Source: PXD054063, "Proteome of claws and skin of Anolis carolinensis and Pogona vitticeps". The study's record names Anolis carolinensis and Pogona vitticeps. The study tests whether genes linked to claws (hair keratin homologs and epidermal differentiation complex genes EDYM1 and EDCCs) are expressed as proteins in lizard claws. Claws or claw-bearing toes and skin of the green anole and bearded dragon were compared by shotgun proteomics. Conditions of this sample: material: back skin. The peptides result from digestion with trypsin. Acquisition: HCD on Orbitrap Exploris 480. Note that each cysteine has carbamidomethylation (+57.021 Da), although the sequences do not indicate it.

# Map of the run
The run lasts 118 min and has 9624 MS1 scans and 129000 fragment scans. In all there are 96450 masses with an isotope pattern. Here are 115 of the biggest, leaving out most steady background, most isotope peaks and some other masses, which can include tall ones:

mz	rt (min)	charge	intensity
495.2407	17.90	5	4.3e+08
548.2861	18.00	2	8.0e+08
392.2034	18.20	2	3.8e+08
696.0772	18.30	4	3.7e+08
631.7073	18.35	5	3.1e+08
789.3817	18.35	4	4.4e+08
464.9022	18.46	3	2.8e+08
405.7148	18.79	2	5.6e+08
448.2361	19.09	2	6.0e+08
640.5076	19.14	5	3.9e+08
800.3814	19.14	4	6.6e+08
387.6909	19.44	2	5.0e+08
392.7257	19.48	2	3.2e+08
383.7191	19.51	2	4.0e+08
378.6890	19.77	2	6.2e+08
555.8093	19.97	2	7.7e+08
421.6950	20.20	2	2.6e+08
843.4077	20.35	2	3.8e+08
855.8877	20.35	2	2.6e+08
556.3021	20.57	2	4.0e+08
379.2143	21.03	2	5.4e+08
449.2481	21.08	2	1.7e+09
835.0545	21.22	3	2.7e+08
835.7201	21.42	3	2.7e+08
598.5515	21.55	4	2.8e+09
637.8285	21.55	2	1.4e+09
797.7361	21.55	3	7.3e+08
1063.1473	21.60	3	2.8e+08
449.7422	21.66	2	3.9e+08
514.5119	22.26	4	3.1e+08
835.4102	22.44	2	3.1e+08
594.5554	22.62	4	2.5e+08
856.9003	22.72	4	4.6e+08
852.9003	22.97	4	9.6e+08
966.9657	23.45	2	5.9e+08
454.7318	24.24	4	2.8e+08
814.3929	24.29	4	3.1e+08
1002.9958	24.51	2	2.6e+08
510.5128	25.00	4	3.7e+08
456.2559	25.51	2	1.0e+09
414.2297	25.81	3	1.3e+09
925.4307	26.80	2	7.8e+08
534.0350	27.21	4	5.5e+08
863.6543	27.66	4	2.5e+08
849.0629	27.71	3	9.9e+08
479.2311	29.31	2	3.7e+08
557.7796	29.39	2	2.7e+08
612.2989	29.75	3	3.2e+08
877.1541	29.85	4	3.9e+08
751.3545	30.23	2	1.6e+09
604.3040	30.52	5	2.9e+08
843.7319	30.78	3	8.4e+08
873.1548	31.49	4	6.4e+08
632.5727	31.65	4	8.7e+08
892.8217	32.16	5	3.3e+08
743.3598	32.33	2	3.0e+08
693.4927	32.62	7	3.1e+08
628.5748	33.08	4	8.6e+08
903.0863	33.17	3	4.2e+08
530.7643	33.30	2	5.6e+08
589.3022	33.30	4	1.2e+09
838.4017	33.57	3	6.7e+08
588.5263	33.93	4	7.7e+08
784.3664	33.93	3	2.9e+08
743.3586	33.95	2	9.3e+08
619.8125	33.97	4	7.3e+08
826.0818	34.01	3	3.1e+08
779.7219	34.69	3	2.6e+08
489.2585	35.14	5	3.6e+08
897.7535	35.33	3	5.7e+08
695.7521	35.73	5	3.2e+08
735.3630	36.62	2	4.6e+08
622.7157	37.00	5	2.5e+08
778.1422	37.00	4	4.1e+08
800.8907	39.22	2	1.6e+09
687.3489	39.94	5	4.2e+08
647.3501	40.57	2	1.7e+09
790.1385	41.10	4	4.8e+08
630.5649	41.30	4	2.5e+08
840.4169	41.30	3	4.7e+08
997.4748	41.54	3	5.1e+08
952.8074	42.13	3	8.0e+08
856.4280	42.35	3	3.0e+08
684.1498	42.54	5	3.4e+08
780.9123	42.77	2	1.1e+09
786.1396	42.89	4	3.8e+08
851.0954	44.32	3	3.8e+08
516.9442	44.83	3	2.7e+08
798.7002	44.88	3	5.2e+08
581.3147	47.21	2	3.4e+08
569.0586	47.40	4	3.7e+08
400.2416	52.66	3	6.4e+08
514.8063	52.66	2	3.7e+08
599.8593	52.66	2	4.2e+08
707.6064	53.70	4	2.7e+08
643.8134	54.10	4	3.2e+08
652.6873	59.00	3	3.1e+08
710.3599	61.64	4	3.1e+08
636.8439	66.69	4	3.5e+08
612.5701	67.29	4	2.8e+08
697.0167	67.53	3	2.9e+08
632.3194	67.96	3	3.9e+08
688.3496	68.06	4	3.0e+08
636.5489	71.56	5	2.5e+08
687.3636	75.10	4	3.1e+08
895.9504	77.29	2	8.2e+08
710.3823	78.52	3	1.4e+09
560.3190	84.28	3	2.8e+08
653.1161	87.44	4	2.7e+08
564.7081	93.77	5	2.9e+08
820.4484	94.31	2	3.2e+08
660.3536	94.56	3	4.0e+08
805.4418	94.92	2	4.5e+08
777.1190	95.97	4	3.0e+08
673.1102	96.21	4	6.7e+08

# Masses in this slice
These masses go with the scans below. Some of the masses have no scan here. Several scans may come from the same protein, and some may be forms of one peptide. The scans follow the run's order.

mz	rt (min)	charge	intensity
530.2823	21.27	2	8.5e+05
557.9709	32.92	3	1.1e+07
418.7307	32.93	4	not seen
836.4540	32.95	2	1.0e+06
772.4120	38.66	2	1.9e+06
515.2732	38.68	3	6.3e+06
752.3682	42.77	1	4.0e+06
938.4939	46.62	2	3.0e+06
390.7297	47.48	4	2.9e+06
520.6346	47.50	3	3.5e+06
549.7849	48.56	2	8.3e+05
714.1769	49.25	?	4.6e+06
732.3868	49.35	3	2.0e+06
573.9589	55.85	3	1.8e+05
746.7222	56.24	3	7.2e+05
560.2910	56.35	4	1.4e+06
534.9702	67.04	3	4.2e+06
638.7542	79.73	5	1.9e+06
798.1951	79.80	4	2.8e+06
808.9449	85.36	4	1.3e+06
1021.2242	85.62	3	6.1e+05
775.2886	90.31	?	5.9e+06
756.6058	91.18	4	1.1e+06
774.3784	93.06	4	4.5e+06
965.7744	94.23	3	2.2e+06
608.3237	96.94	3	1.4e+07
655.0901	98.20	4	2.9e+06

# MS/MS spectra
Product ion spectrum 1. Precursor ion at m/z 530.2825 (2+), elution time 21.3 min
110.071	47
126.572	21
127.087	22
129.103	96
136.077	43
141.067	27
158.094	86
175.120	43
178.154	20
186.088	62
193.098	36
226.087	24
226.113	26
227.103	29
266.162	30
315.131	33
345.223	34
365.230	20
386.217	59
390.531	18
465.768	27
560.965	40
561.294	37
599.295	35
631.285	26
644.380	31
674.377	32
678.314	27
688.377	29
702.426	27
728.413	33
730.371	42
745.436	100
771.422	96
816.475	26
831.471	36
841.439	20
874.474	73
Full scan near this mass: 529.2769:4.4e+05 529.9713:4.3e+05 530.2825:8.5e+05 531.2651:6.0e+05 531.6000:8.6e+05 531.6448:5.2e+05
Annotated peaks:
175.12: y1 +R
345.22: y3 +GI
644.38: y5 +QK(carb)
745.44: y6 +T
874.47: y7 +E
186.09: b2 +NA
315.13: b3 +E
728.41: y6-NH3
158.09: a2
Proposed sequence: NAETQK(carb)GIR
Conf.: 85%
Not ruled out: something unlisted (15%)

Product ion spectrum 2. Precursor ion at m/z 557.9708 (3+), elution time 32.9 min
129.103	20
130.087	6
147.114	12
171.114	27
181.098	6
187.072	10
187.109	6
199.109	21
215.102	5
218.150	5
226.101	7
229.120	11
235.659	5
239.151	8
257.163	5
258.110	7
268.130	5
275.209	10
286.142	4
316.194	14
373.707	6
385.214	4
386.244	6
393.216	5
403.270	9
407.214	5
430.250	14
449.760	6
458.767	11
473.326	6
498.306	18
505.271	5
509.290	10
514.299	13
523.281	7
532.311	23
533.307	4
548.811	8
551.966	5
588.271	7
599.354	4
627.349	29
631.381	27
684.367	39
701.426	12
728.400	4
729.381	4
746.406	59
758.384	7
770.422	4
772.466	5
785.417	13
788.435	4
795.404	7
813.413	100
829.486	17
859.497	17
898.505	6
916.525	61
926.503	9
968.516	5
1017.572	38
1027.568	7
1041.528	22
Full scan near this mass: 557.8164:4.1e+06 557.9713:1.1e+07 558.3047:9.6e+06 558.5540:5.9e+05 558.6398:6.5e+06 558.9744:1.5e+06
Annotated peaks:
147.11: y1 +K
275.21: y2 +K
403.27: y3 +Q
532.31: y4 +E
631.38: y5 +V
316.19: y5++
746.41: y6 +D
373.71: y6++
859.50: y7 +L
430.25: y7++
523.28: y9++ +GE
498.31: b4
627.35: b5 +E
684.37: b6 +G
813.41: b7 +E
407.21: b7++
926.50: b8 +L
1041.53: b9 +D
129.10: y1-H2O
130.09: y1-NH3
386.24: y3-NH3
514.30: y4-H2O
728.40: y6-H2O
729.38: y6-NH3
239.15: b2-NH3
795.40: b7-H2O
599.35: a5
785.42: a7
898.51: a8
551.97: p-H2O+++
187.07: internal EG
187.11: internal DV-CO
215.10: internal DV
229.12: internal LD
257.16: internal QK
258.11: internal EQ
Proposed sequence: VRELEGELDVEQKK
Conf.: 99%

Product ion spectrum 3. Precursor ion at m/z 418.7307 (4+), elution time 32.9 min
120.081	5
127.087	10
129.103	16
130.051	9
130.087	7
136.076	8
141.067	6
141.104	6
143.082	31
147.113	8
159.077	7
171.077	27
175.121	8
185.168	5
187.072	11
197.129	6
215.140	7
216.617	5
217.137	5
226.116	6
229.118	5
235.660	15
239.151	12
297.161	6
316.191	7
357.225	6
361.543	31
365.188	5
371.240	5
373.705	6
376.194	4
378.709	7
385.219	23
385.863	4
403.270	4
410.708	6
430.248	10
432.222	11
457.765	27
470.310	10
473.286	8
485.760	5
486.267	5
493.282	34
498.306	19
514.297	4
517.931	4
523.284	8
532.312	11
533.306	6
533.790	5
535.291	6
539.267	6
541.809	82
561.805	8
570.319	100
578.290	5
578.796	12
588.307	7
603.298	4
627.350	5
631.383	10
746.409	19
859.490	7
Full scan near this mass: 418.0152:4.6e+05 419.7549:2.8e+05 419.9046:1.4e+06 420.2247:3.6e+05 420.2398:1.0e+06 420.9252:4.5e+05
Same neutral mass as scan 2, in a different charge state and at about the same time. Recurring here: scan 2's y4, y5, y5++, y6, y6++, y7, y7++ and y9++.
Annotated peaks:
147.11: y1 +K
403.27: y3 +QK
532.31: y4 +E
631.38: y5 +V
316.19: y5++
746.41: y6 +D
373.71: y6++
859.49: y7 +L
430.25: y7++
523.28: y9++ +GE
385.22: b3 +VRE
498.31: b4 +L
627.35: b5 +E
129.10: y1-H2O
130.09: y1-NH3
514.30: y4-H2O
365.19: y6-NH3++
485.76: y8-H2O++
578.80: y10-H2O++
239.15: b2-NH3
120.08: b2-NH3++
357.23: a3
470.31: a4
Proposed sequence: VRELEGELDVEQKK
Conf.: 99%

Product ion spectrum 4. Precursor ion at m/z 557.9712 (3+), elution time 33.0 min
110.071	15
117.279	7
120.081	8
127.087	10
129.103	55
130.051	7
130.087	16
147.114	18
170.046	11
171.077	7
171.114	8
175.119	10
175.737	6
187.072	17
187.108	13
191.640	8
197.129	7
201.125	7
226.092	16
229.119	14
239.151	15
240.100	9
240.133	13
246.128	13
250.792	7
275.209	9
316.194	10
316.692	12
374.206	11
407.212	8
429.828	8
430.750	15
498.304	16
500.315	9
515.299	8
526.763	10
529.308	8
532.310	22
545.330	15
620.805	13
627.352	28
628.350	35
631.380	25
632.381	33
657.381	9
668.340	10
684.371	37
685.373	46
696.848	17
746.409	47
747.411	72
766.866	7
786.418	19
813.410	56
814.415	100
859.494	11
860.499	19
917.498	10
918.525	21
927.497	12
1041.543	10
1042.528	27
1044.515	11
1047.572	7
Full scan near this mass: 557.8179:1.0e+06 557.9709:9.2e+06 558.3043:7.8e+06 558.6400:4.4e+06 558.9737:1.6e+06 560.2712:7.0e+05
Same precursor as scan 2 and at about the same time. Recurring here: that scan's b7++, y1, y2, y4, y5, y5++, y6 and y7.
Annotated peaks:
147.11: y1 +K
275.21: y2 +K
532.31: y4 +EQ
631.38: y5 +V
316.19: y5++
746.41: y6 +D
859.49: y7 +L
498.30: b4
627.35: b5 +E
684.37: b6 +G
813.41: b7 +E
407.21: b7++
129.10: y1-H2O
130.09: y1-NH3
239.15: b2-NH3
120.08: b2-NH3++
Proposed sequence: VRELEGELDVEQKK
Conf.: 99%

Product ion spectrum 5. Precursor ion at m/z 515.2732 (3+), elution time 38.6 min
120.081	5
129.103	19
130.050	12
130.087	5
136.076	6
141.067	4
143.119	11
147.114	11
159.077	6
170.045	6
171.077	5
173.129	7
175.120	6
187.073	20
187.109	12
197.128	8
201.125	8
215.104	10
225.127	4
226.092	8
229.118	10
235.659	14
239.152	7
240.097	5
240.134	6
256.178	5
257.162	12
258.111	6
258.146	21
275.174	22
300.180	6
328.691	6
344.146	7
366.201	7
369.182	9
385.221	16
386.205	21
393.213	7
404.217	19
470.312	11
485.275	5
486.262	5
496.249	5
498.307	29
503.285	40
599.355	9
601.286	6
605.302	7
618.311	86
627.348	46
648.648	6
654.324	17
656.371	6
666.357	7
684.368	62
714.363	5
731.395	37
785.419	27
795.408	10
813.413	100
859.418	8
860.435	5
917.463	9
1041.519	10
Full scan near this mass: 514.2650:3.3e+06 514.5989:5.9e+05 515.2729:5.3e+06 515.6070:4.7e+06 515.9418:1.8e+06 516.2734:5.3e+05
Compared with scan 2, this peptide measures about 128.09 Da lighter. The peaks in common include scan 2's b4, b5, b6, b7, b9 and y1. Shifted by that mass: that scan's y3 to 275.17 (y2 here), y4 to 404.22 (y3 here), y5 to 503.29 (y4 here), y6 to 618.31 (y5 here), y7 to 731.40 (y6 here).
Annotated peaks:
147.11: y1 +K
275.17: y2 +Q
404.22: y3 +E
503.29: y4 +V
618.31: y5 +D
731.40: y6 +L
366.20: y6++
860.44: y7 +E
917.46: y8 +G
256.18: b2 +VR
385.22: b3 +E
498.31: b4 +L
627.35: b5 +E
684.37: b6 +G
813.41: b7 +E
1041.52: b9 +LD
129.10: y1-H2O
130.09: y1-NH3
257.16: y2-H2O
258.15: y2-NH3
386.21: y3-H2O
485.28: y4-H2O
486.26: y4-NH3
601.29: y5-NH3
714.36: y6-NH3
239.15: b2-NH3
120.08: b2-NH3++
666.36: b6-H2O
795.41: b7-H2O
470.31: a4
599.36: a5
656.37: a6
785.42: a7
159.08: internal EG-CO
187.07: internal EG
187.11: internal DV-CO
201.13: internal LD-CO
215.10: internal DV
229.12: internal LD
240.10: internal EQ-H2O
258.11: internal EQ
344.15: internal DVE
Proposed sequence: VRELEGELDVEQK
Conf.: 99%

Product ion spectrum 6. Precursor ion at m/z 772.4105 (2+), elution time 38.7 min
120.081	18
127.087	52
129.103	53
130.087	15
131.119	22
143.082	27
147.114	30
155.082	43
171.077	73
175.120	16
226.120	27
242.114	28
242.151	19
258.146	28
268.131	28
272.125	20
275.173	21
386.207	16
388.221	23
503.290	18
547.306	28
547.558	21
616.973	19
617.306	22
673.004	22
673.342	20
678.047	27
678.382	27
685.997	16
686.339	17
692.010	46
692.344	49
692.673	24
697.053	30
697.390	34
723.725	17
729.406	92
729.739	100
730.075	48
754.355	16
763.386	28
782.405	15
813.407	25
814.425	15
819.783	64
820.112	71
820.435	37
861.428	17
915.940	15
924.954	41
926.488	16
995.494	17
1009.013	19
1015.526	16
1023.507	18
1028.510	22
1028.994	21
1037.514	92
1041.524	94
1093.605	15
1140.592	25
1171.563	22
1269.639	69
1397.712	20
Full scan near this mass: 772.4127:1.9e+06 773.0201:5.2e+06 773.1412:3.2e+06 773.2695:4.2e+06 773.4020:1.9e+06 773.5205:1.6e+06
Same neutral mass as scan 5, at another charge and at about the same time. The peaks in common include scan 5's b7, b9, y1, y2 and y4.
Annotated peaks:
147.11: y1 +K
275.17: y2 +Q
503.29: y4 +VE
813.41: b7
926.49: b8 +L
1041.52: b9 +D
1140.59: b10 +V
1269.64: b11 +E
1397.71: b12 +Q
129.10: y1-H2O
130.09: y1-NH3
258.15: y2-NH3
386.21: y3-H2O
1028.51: y9-H2O
1023.51: b9-H2O
Proposed sequence: VRELEGELDVEQK
Conf.: 90%

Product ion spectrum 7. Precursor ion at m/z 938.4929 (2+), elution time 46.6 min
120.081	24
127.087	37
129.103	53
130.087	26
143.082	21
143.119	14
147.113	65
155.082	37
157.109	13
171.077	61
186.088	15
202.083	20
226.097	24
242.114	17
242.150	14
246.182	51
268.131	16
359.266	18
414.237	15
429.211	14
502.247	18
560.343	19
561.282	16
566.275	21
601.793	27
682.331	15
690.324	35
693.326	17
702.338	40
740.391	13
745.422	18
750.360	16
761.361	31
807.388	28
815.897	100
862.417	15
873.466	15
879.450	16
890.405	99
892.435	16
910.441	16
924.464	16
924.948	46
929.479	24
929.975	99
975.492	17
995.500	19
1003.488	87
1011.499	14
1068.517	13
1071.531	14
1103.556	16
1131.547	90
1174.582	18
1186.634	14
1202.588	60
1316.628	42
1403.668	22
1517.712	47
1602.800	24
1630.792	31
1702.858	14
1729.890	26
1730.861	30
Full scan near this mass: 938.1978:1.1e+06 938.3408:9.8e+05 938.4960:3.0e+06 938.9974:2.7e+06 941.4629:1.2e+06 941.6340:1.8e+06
Annotated peaks:
147.11: y1 +K
246.18: y2 +V
359.27: y3 +L
560.34: y5 +SN
745.42: y7 +AN
1186.63: y11
561.28: b4
690.32: b5 +E
761.36: b6 +A
890.41: b7 +E
1003.49: b8 +L
502.25: b8++
1131.55: b9 +Q
566.28: b9++
1202.59: b10 +A
601.79: b10++
1316.63: b11 +N
1403.67: b12 +S
702.34: b12++
1517.71: b13 +N
1630.79: b14 +L
815.90: b14++
129.10: y1-H2O
130.09: y1-NH3
1702.86: y15-NH3
693.33: b12-H2O++
750.36: b13-H2O++
807.39: b14-NH3++
975.49: a8
1103.56: a9
1174.58: a10
1602.80: a14
929.48: p-H2O++
929.98: p-NH3++
186.09: internal AN
202.08: internal NS
242.15: internal LQ
414.24: internal SNLV
429.21: internal NSNL
120.08: Imm-F
Proposed sequence: RQFEEAELQANSNLVK
Conf.: 90%

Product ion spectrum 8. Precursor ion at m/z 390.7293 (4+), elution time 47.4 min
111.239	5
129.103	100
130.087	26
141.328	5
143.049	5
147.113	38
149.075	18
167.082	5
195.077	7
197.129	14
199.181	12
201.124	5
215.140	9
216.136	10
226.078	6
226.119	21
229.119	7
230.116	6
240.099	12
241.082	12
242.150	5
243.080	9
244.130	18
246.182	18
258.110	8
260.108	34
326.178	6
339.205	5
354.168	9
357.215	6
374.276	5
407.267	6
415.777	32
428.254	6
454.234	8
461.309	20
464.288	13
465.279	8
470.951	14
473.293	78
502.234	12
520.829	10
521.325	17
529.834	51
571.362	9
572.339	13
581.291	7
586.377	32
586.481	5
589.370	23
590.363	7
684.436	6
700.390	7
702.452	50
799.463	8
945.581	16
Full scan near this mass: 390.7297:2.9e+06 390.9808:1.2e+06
Annotated peaks:
147.11: y1 +K
246.18: y2 +V
374.28: y3 +K
461.31: y4 +S
589.37: y5 +Q
197.13: y5+++
702.45: y6 +L
415.78: y7++ +K
945.58: y8 +D
473.29: y8++
529.83: y9++ +I
586.38: y10++ +L
260.11: b2 +MQ
502.23: b4 +EL
129.10: y1-H2O
130.09: y1-NH3
571.36: y5-H2O
572.34: y5-NH3
684.44: y6-H2O
407.27: y7-NH3++
464.29: y8-H2O++
520.83: y9-H2O++
521.33: y9-NH3++
243.08: b2-NH3
201.12: internal ID-CO
216.14: internal SK
229.12: internal ID
230.12: internal QE-CO
240.10: internal QE-H2O
242.15: internal LQ
244.13: internal DK
258.11: internal QE
357.22: internal IDK
Proposed sequence: MQELIDKLQSKVK
Conf.: 99%

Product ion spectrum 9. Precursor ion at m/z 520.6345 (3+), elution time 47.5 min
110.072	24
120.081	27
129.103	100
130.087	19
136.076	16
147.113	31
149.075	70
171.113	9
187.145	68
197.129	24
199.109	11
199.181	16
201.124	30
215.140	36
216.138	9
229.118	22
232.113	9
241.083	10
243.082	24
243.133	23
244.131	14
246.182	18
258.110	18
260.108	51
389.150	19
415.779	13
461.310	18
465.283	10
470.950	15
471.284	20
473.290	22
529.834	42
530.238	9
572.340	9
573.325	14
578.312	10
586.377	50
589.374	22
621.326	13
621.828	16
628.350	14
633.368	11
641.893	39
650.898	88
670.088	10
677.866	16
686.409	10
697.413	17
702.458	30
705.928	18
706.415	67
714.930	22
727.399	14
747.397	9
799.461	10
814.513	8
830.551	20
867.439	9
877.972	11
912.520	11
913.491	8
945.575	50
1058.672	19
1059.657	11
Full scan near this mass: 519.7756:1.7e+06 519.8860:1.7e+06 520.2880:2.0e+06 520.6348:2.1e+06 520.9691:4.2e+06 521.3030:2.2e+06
Same neutral mass as scan 8, in a different charge state and at about the same time. Recurring here: scan 8's y4, y5, y6, y7++, y8, y8++, y9++ and y10++.
Annotated peaks:
147.11: y1 +K
246.18: y2 +V
461.31: y4 +SK
589.37: y5 +Q
702.46: y6 +L
830.55: y7 +K
415.78: y7++
945.58: y8 +D
473.29: y8++
1058.67: y9 +I
529.83: y9++
586.38: y10++ +L
650.90: y11++ +E
714.93: y12++ +Q
260.11: b2 +MQ
389.15: b3 +E
129.10: y1-H2O
130.09: y1-NH3
572.34: y5-NH3
641.89: y11-H2O++
705.93: y12-H2O++
706.42: y12-NH3++
243.08: b2-NH3
232.11: a2
201.12: internal ID-CO
215.14: internal EL-CO
229.12: internal ID
243.13: internal EL
244.13: internal DK
258.11: internal QE
Proposed sequence: MQELIDKLQSKVK
Conf.: 99%

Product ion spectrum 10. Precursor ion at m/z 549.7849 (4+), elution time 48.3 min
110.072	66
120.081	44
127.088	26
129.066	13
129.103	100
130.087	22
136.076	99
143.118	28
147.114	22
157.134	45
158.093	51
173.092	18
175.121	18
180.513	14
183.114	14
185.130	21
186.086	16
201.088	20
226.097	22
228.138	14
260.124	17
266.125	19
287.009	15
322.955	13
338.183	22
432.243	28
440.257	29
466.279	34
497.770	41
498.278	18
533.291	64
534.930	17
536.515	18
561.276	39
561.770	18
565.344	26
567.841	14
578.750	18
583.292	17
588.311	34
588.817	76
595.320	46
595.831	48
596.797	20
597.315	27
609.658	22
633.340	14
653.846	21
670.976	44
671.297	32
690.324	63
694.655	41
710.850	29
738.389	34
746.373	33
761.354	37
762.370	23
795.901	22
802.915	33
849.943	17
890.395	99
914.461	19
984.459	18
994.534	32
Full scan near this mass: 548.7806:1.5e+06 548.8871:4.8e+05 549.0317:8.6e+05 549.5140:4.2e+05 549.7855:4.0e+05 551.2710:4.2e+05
Compared with scan 7, the neutral mass is about 320.14 Da heavier. The peaks in common include that scan's b4, b5, b6 and b7.
Annotated peaks:
175.12: y1 +R
338.18: y2 +Y
466.28: y3 +K
565.34: y4 +V
440.26: y7++ +SNL
994.53: y8 +N(deam)
497.77: y8++
533.29: y9++ +A
597.32: y10++ +Q
432.24: b3 +RQF
561.28: b4 +E
690.32: b5 +E
761.35: b6 +A
890.40: b7 +E
158.09: y1-NH3
588.31: y10-H2O++
120.08: Imm-F
136.08: Imm-Y
Proposed sequence: RQFEEAELQAN(deam)SNLVKYR
Conf.: 90%
Not ruled out: RQFEEAELQANSN(deam)LVKYR (5%)

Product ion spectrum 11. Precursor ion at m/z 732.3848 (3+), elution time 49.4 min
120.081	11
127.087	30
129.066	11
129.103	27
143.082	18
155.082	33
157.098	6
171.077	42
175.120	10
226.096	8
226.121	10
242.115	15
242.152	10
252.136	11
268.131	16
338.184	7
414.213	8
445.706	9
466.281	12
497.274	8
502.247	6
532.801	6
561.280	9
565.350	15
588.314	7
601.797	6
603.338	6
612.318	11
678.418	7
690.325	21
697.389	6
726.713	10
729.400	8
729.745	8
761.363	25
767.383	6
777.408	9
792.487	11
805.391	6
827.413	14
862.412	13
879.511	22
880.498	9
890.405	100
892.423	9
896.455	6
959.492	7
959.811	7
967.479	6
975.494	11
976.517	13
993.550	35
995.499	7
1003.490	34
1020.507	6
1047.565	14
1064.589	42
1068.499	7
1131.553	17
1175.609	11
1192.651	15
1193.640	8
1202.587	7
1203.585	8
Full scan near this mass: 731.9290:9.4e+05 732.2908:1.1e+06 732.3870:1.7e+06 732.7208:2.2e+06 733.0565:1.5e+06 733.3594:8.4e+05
Against scan 10, the neutral mass is about 0.98 Da lighter. Recurring here: that scan's b4, b5, b6, b7, y1, y2, y3 and y4. Moved by the same mass, divided by the ion's charge: scan 10's y8 to 993.55, y8++ to 497.27, y9++ to 532.80.
Annotated peaks:
175.12: y1 +R
338.18: y2 +Y
466.28: y3 +K
565.35: y4 +V
879.51: y7 +SNL
993.55: y8 +N
497.27: y8++
1064.59: y9 +A
532.80: y9++
1192.65: y10 +Q
561.28: b4
690.33: b5 +E
761.36: b6 +A
890.41: b7 +E
445.71: b7++
1003.49: b8 +L
502.25: b8++
1131.55: b9 +Q
1202.59: b10 +A
601.80: b10++
976.52: y8-NH3
1047.57: y9-NH3
588.31: y10-NH3++
862.41: a7
975.49: a8
726.71: p-NH3+++
242.15: internal LQ
120.08: Imm-F
1203.59: b10 iso1
Proposed sequence: RQFEEAELQANSNLVKYR
Conf.: 99%

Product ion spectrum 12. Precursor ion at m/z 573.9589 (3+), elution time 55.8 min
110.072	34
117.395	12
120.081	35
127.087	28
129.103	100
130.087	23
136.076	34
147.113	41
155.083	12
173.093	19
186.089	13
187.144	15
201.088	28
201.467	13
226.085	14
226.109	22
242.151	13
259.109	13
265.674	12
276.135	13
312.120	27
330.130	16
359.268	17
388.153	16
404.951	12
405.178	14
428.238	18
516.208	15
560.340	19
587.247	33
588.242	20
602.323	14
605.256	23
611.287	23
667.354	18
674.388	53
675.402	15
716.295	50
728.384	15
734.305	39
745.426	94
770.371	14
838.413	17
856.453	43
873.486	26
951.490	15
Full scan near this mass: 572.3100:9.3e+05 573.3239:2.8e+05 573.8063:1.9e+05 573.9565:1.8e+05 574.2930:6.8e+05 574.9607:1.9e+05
Against scan 7, the neutral mass is about 156.12 Da lighter. Shared peaks include that scan's y1, y3, y5 and y7. Shifted by that mass: that scan's b6 to 605.26 (b5 here), b7 to 734.31 (b6 here).
Annotated peaks:
147.11: y1 +K
359.27: y3 +LV
560.34: y5 +SN
674.39: y6 +N
745.43: y7 +A
873.49: y8 +Q
276.14: b2 +QF
405.18: b3 +E
605.26: b5 +EA
734.31: b6 +E
129.10: y1-H2O
130.09: y1-NH3
856.45: y8-NH3
428.24: y8-H2O++
259.11: b2-NH3
388.15: b3-NH3
516.21: b4-H2O
587.25: b5-H2O
588.24: b5-NH3
716.30: b6-H2O
173.09: internal EA-CO
186.09: internal AN
201.09: internal EA
242.15: internal LQ
312.12: internal EEA-H2O
330.13: internal EEA
120.08: Imm-F
Proposed sequence: QFEEAELQANSNLVK
Conf.: 99%

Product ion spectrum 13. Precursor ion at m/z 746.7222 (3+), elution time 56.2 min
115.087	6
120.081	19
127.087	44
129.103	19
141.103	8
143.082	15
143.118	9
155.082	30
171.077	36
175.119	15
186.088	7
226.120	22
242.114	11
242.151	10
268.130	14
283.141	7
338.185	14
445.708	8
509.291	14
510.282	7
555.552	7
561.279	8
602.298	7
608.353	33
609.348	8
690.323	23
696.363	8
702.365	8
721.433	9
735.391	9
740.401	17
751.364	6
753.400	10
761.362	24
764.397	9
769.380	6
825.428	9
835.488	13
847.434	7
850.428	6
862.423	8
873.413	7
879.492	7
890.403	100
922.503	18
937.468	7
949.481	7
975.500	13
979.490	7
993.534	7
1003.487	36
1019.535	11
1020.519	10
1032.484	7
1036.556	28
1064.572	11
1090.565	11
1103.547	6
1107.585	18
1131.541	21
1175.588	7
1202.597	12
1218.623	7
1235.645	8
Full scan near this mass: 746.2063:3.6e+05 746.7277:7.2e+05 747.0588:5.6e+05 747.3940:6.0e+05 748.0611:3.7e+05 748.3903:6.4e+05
Against scan 11, this peptide measures about 43.01 Da heavier. Shared peaks include scan 11's b6, b7, b7++, b8, b9, b10, y1 and y2. Moved by the same mass: that scan's y3 to 509.29, y4 to 608.35, y7 to 922.50, y8 to 1036.56, y9 to 1107.59.
Annotated peaks:
175.12: y1 +R
338.19: y2 +Y
509.29: y3 +K(carb)
608.35: y4 +V
721.43: y5 +L
835.49: y6 +N
922.50: y7 +S
1036.56: y8 +N
1107.59: y9 +A
1235.65: y10 +Q
561.28: b4
690.32: b5 +E
761.36: b6 +A
890.40: b7 +E
445.71: b7++
1003.49: b8 +L
1131.54: b9 +Q
1202.60: b10 +A
1019.54: y8-NH3
1090.57: y9-NH3
1218.62: y10-NH3
1103.55: a9
186.09: internal AN
242.15: internal LQ
120.08: Imm-F
Proposed sequence: RQFEEAELQANSNLVK(carb)YR
Conf.: 90%

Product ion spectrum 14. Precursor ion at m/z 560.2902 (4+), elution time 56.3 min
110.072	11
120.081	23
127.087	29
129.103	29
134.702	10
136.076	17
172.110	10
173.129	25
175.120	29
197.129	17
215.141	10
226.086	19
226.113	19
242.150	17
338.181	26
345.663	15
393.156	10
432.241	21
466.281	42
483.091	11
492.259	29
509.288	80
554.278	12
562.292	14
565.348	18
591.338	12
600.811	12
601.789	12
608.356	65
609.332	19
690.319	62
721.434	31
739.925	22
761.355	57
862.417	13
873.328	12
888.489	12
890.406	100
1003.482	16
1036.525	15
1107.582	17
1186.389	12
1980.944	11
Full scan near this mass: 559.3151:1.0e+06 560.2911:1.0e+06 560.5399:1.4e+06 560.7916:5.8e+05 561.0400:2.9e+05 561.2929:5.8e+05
The same neutral mass as scan 13, in a different charge state and at about the same time. Shared peaks include that scan's b7, b8, y1, y2, y3, y4, y5 and y9.
Annotated peaks:
175.12: y1 +R
338.18: y2 +Y
509.29: y3 +K(carb)
608.36: y4 +V
721.43: y5 +L
1107.58: y9
432.24: b3 +RQF
690.32: b5 +EE
345.66: b5++
761.36: b6 +A
890.41: b7 +E
1003.48: b8 +L
601.79: b10++ +QA
492.26: y3-NH3
609.33: y10-H2O++
242.15: internal LQ
120.08: Imm-F
136.08: Imm-Y
Proposed sequence: RQFEEAELQANSNLVK(carb)YR
Conf.: 90%

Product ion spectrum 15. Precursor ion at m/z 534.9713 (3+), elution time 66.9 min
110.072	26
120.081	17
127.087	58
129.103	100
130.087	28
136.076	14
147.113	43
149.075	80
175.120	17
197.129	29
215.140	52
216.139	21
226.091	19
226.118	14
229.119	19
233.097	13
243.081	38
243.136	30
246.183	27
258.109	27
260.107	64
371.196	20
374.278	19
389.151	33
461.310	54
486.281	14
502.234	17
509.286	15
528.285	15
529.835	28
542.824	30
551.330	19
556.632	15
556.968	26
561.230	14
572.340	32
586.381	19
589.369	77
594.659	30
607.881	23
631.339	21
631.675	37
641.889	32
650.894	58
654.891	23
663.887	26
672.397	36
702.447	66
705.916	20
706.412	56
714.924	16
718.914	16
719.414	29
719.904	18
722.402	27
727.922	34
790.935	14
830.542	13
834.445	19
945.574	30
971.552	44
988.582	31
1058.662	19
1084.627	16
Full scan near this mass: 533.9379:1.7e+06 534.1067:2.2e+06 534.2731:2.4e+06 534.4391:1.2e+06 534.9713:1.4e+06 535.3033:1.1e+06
Annotated peaks:
147.11: y1 +K
246.18: y2 +V
374.28: y3 +K
461.31: y4 +S
589.37: y5 +Q
702.45: y6 +L
988.58: y8 +DK(carb)
551.33: y9++ +I
607.88: y10++ +L
672.40: y11++ +E
260.11: b2 +MQ
389.15: b3 +E
502.23: b4 +L
129.10: y1-H2O
130.09: y1-NH3
572.34: y5-NH3
971.55: y8-NH3
486.28: y8-NH3++
1084.63: y9-NH3
542.82: y9-NH3++
663.89: y11-NH3++
727.92: y12-NH3++
243.08: b2-NH3
371.20: internal QEL
Proposed sequence: MQELIDK(carb)LQSKVK
Conf.: 45%
Not ruled out: something unlisted (55%)

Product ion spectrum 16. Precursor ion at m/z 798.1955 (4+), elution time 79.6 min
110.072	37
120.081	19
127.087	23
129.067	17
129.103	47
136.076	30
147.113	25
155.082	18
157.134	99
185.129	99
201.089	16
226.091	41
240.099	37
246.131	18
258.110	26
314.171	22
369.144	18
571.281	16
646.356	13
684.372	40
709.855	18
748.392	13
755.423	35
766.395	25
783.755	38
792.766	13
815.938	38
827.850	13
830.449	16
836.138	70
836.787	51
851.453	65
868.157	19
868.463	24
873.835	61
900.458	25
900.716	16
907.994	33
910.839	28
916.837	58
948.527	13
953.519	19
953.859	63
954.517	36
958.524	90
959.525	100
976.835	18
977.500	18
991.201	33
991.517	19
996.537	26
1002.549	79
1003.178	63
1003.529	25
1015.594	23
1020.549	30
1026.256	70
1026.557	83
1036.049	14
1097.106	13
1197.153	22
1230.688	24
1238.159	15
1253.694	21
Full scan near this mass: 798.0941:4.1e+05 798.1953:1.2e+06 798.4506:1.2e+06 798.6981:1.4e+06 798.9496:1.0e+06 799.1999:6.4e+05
Annotated peaks:
147.11: y1 +K
1015.59: y9
1230.69: y11 +SQ
684.37: y12++ +H
1097.11: y19++
755.42: y20+++ +A
1197.15: y21++ +E
1253.69: y22++ +L
836.14: y22+++
873.84: y23+++ +L
916.84: y24+++ +E
959.53: y25+++ +Q
1002.55: y26+++ +E
185.13: b2 +LA
314.17: b3 +E
571.28: b5 +QE
129.10: y1-H2O
157.13: a2
110.07: Imm-H
Proposed sequence: LAEQELLEATERVNLLHSQNTGLINQKK
Conf.: 90%

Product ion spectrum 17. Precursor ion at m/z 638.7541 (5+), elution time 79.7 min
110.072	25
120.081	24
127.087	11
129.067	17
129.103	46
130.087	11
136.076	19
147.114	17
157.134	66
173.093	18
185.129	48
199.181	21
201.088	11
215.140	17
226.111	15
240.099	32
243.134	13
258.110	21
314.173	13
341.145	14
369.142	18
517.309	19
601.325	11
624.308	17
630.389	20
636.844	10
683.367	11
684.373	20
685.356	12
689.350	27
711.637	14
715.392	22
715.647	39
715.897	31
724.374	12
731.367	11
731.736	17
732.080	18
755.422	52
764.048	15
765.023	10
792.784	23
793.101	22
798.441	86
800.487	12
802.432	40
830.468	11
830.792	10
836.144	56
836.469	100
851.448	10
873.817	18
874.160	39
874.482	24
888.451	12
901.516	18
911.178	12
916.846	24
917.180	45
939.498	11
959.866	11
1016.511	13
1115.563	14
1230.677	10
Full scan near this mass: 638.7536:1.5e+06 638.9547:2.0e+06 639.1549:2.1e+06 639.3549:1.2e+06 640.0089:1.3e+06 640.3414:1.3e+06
Same neutral mass as scan 16, in a different charge state and at about the same time. Recurring here: that scan's b3, y1, y11, y12++, y20+++, y22+++, y23+++ and y24+++.
Annotated peaks:
147.11: y1 +K
517.31: y4 +NQK
630.39: y5 +I
800.49: y7 +GL
1230.68: y11
684.37: y12++ +H
731.74: y19+++
755.42: y20+++ +A
798.44: y21+++ +E
836.14: y22+++ +L
873.82: y23+++ +L
916.85: y24+++ +E
185.13: b2 +LA
314.17: b3 +E
129.10: y1-H2O
130.09: y1-NH3
683.37: b12-H2O++
157.13: a2
110.07: Imm-H
874.16: y23+++ iso1
917.18: y24+++ iso1
Proposed sequence: LAEQELLEATERVNLLHSQNTGLINQKK
Conf.: 99%

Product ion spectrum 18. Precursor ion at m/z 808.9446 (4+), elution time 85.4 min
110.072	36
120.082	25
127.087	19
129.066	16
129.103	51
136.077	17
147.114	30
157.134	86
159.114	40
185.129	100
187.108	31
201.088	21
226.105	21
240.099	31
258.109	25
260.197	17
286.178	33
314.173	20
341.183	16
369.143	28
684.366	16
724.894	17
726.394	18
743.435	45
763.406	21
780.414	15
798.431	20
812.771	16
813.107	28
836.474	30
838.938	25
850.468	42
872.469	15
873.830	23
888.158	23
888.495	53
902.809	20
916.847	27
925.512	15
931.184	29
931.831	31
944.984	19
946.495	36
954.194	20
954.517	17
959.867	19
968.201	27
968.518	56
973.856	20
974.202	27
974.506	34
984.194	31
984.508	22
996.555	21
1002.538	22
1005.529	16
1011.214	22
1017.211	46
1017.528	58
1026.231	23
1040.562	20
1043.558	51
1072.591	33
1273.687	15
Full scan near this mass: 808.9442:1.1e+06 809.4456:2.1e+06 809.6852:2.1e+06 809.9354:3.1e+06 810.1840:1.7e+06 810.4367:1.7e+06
Annotated peaks: none made
Proposed sequence: no reliable match

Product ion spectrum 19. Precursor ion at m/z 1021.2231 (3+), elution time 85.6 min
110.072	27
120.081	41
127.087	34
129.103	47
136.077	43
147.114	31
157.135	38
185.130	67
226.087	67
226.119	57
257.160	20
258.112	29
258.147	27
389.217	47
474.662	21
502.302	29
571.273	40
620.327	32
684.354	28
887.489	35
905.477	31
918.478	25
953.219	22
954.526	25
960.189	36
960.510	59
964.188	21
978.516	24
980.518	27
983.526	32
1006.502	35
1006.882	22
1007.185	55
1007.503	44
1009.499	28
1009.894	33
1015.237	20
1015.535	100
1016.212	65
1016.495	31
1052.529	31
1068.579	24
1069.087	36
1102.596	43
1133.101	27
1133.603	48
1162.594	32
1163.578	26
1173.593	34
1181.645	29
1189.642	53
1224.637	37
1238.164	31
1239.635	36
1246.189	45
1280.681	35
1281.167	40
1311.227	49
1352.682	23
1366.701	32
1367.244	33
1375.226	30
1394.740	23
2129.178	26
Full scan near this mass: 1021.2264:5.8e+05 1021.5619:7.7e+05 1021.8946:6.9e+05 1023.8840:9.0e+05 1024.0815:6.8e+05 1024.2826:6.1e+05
Compared with scan 17, this peptide measures about 128.09 Da lighter. Shared peaks include scan 17's b2 and y1. Shifted by that mass, divided by the ion's charge: that scan's y4 to 389.22 (y3 here), y5 to 502.30 (y4 here), y11 to 1102.60 (y10 here), y12++ to 620.33 (y11++ here).
Annotated peaks:
147.11: y1 +K
389.22: y3 +NQ
502.30: y4 +I
887.49: y8
1015.54: y9 +Q
1102.60: y10 +S
1239.64: y11 +H
620.33: y11++
1068.58: y19++
1133.10: y20++ +E
1189.64: y21++ +L
1246.19: y22++ +L
983.53: y26+++
185.13: b2 +LA
571.27: b5 +EQE
684.35: b6 +L
980.52: b17++
1280.68: b23++
129.10: y1-H2O
257.16: y2-H2O
258.15: y2-NH3
1366.70: b12-NH3
157.14: a2
110.07: Imm-H
1069.09: y19++ iso1
1133.60: y20++ iso1
Proposed sequence: LAEQELLEATERVNLLHSQNTGLINQK
Conf.: 90%

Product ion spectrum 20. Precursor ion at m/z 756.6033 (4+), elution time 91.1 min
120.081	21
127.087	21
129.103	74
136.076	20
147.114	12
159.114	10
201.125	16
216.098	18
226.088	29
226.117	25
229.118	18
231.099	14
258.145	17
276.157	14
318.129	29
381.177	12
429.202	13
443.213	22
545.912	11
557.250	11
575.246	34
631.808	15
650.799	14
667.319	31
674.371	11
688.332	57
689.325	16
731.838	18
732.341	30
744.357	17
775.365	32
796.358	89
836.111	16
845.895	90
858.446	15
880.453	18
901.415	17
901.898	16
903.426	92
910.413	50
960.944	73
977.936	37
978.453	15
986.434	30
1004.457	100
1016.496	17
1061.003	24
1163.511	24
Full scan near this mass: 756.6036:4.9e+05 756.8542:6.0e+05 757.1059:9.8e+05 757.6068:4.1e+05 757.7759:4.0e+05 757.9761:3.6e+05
Annotated peaks:
147.11: y1 +K
276.16: y2 +E
1163.51: y9
731.84: y12++ +EAV
796.36: y13++ +E
910.41: y15++ +EV
960.94: y16++ +T
1004.46: y17++ +S
1061.00: y18++ +L
575.25: b5
688.33: b6 +I
775.37: b7 +S
903.43: b8 +Q
1016.50: b9 +L
667.32: b12++ +STE
845.90: b15++ +VEE
129.10: y1-H2O
258.15: y2-H2O
901.42: y15-H2O++
901.90: y15-NH3++
443.21: b8-H2O++
201.13: internal IS
216.10: internal SQ
229.12: internal DI
231.10: internal TE
318.13: internal STE
429.20: internal EADI
732.34: y12++ iso1
Proposed sequence: KMEADISQLSTEVEEAVQECRNAEEK
Conf.: 99%

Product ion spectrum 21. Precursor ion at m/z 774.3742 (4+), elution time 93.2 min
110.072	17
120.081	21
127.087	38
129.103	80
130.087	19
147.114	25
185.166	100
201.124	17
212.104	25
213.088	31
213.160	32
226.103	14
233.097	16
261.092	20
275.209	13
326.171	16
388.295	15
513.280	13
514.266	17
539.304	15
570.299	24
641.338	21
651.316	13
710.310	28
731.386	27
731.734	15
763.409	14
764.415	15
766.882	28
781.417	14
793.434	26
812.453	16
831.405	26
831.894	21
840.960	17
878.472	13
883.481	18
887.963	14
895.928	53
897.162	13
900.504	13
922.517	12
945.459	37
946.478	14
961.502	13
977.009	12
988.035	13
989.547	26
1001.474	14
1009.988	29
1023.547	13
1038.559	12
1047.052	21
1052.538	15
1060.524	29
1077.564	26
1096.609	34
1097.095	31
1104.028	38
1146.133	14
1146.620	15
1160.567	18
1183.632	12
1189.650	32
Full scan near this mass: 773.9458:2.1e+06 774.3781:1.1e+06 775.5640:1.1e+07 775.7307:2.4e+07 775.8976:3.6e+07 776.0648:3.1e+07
Annotated peaks:
147.11: y1 +K
766.88: y13++
831.41: y14++ +E
895.93: y15++ +E
945.46: y16++ +V
1009.99: y17++ +E
1104.03: y19++ +ST
1160.57: y20++ +L
261.09: b2 +ME
129.10: y1-H2O
130.09: y1-NH3
201.12: y2-NH3
1001.47: y17-NH3++
233.10: a2
Proposed sequence: MEADISQLSTEVEEAVQECRNAEEKAK
Conf.: 90%

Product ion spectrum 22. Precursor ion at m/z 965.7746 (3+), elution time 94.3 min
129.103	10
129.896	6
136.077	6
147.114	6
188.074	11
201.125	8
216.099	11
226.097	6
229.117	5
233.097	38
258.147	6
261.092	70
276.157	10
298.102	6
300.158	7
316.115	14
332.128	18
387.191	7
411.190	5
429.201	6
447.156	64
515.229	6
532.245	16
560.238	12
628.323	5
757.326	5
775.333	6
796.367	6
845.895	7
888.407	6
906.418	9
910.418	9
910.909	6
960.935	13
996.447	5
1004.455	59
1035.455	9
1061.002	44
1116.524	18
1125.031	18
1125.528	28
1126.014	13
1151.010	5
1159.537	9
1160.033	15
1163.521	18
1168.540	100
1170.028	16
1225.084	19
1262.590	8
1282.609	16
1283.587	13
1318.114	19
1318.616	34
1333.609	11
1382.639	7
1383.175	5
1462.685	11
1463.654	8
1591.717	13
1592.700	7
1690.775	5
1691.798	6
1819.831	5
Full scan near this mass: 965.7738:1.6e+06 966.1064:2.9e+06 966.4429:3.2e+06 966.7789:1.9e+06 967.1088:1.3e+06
Against scan 20, the neutral mass is about 128.08 Da lighter. The peaks in common include that scan's y1, y2, y9, y13++, y15++, y16++, y17++ and y18++. Shifted by that mass: scan 20's b5 to 447.16 (b4 here), b6 to 560.24 (b5 here), b8 to 775.33 (b7 here), b9 to 888.41 (b8 here).
Annotated peaks:
147.11: y1 +K
276.16: y2 +E
906.42: y7
1035.46: y8 +E
1163.52: y9 +Q
1262.59: y10 +V
1333.61: y11 +A
1462.69: y12 +E
1591.72: y13 +E
796.37: y13++
1690.78: y14 +V
845.90: y14++
1819.83: y15 +E
910.42: y15++
960.94: y16++ +T
1004.46: y17++ +S
1061.00: y18++ +L
1125.03: y19++ +Q
1168.54: y20++ +S
1225.08: y21++ +I
1282.61: y22++ +D
1318.11: y23++ +A
1382.64: y24++ +E
261.09: b2 +ME
332.13: b3 +A
447.16: b4 +D
560.24: b5 +I
775.33: b7 +SQ
888.41: b8 +L
129.10: y1-H2O
258.15: y2-H2O
387.19: y3-H2O
1116.52: y19-NH3++
1159.54: y20-H2O++
1160.03: y20-NH3++
757.33: b7-H2O
233.10: a2
532.25: a5
201.13: internal IS
216.10: internal SQ
229.12: internal DI
300.16: internal ADI
316.12: internal EAD
429.20: internal EADI
1125.53: y19++ iso1
1318.62: y23++ iso1
Proposed sequence: MEADISQLSTEVEEAVQECRNAEEK
Conf.: 99%

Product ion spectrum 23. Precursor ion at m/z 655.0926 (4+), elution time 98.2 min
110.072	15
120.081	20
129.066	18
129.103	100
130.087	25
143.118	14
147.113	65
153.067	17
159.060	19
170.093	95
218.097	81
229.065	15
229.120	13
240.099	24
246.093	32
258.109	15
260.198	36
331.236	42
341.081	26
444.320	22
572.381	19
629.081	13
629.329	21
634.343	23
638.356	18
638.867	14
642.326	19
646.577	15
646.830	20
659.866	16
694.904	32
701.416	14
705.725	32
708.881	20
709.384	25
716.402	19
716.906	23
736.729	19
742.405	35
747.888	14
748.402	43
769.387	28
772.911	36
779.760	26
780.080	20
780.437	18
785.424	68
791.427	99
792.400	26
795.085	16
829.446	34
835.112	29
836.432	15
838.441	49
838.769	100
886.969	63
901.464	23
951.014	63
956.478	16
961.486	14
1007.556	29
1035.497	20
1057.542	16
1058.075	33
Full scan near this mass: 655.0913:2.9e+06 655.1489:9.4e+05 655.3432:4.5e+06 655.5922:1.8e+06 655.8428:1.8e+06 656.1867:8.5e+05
Annotated peaks:
147.11: y1 +K
260.20: y2 +L
331.24: y3 +A
444.32: y4 +I
572.38: y5 +Q
701.42: y6 +E
708.88: y12++
772.91: y13++ +Q
829.45: y14++ +L
886.97: y15++ +D
951.01: y16++ +K
634.34: y16+++
1007.56: y17++ +I
1058.08: y18++ +T
705.73: y18+++
748.40: y19+++ +Q
791.43: y20+++ +E
835.11: y21+++ +M
246.09: b2 +NM
129.10: y1-H2O
130.09: y1-NH3
229.07: b2-NH3
792.40: b13-H2O++
218.10: a2
229.12: internal DL
240.10: internal EQ-H2O
258.11: internal EQ
709.38: y12++ iso1
Proposed sequence: NMEQTIKDLQMRLDEAEQIALK
Conf.: 50%
Not ruled out: NMEQTIKDLQMRLDEAEQLALK (50%)

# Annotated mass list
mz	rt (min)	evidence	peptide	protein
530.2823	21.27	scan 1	NAETQK(carb)GIR	MYH7B
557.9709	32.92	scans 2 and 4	VRELEGELDVEQKK	MYH7B
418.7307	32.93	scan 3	VRELEGELDVEQKK	MYH7B
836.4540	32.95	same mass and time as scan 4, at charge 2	VRELEGELDVEQKK	MYH7B
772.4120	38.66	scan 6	VRELEGELDVEQK	MYH7B
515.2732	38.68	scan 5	VRELEGELDVEQK	MYH7B
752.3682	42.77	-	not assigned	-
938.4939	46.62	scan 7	RQFEEAELQANSNLVK	MYH7B
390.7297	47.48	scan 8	MQELIDKLQSKVK	MYH7B
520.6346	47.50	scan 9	MQELIDKLQSKVK	MYH7B
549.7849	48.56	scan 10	RQFEEAELQAN(deam)SNLVKYR (site uncertain)	MYH7B
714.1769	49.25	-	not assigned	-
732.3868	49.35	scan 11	RQFEEAELQANSNLVKYR	MYH7B
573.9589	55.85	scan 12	QFEEAELQANSNLVK	MYH7B
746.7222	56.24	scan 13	RQFEEAELQANSNLVK(carb)YR	MYH7B
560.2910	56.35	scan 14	RQFEEAELQANSNLVK(carb)YR	MYH7B
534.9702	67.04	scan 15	MQELIDK(carb)LQSKVK (only a guess)	MYH7B, if the peptide is right
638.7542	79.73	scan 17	LAEQELLEATERVNLLHSQNTGLINQKK	MYH7B
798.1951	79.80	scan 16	LAEQELLEATERVNLLHSQNTGLINQKK	MYH7B
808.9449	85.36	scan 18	not assigned	-
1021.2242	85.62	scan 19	LAEQELLEATERVNLLHSQNTGLINQK	MYH7B
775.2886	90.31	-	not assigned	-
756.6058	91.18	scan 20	KMEADISQLSTEVEEAVQECRNAEEK	MYH7B
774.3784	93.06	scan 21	MEADISQLSTEVEEAVQECRNAEEKAK	MYH7B
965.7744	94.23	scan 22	MEADISQLSTEVEEAVQECRNAEEK	MYH7B
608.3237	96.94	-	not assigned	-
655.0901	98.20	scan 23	NMEQTIKDLQMRLDEAEQIALK (I or L uncertain)	MYH7B

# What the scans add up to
- Scans 1, 2, 3, 4, 5, 6, 7, 8, 9, 10, 11, 12, 13, 14, 16, 17, 19, 20, 21, 22 and 23: 13 peptides of LOW QUALITY PROTEIN: myosin-7B (MYH7B, A0ABM5G4M9). These scans cover residues 1714-1769, 1798-1819, 1832-1854, 1877-1889 and 1893-1910 of its 1947 residues. Scan 15 may belong here too.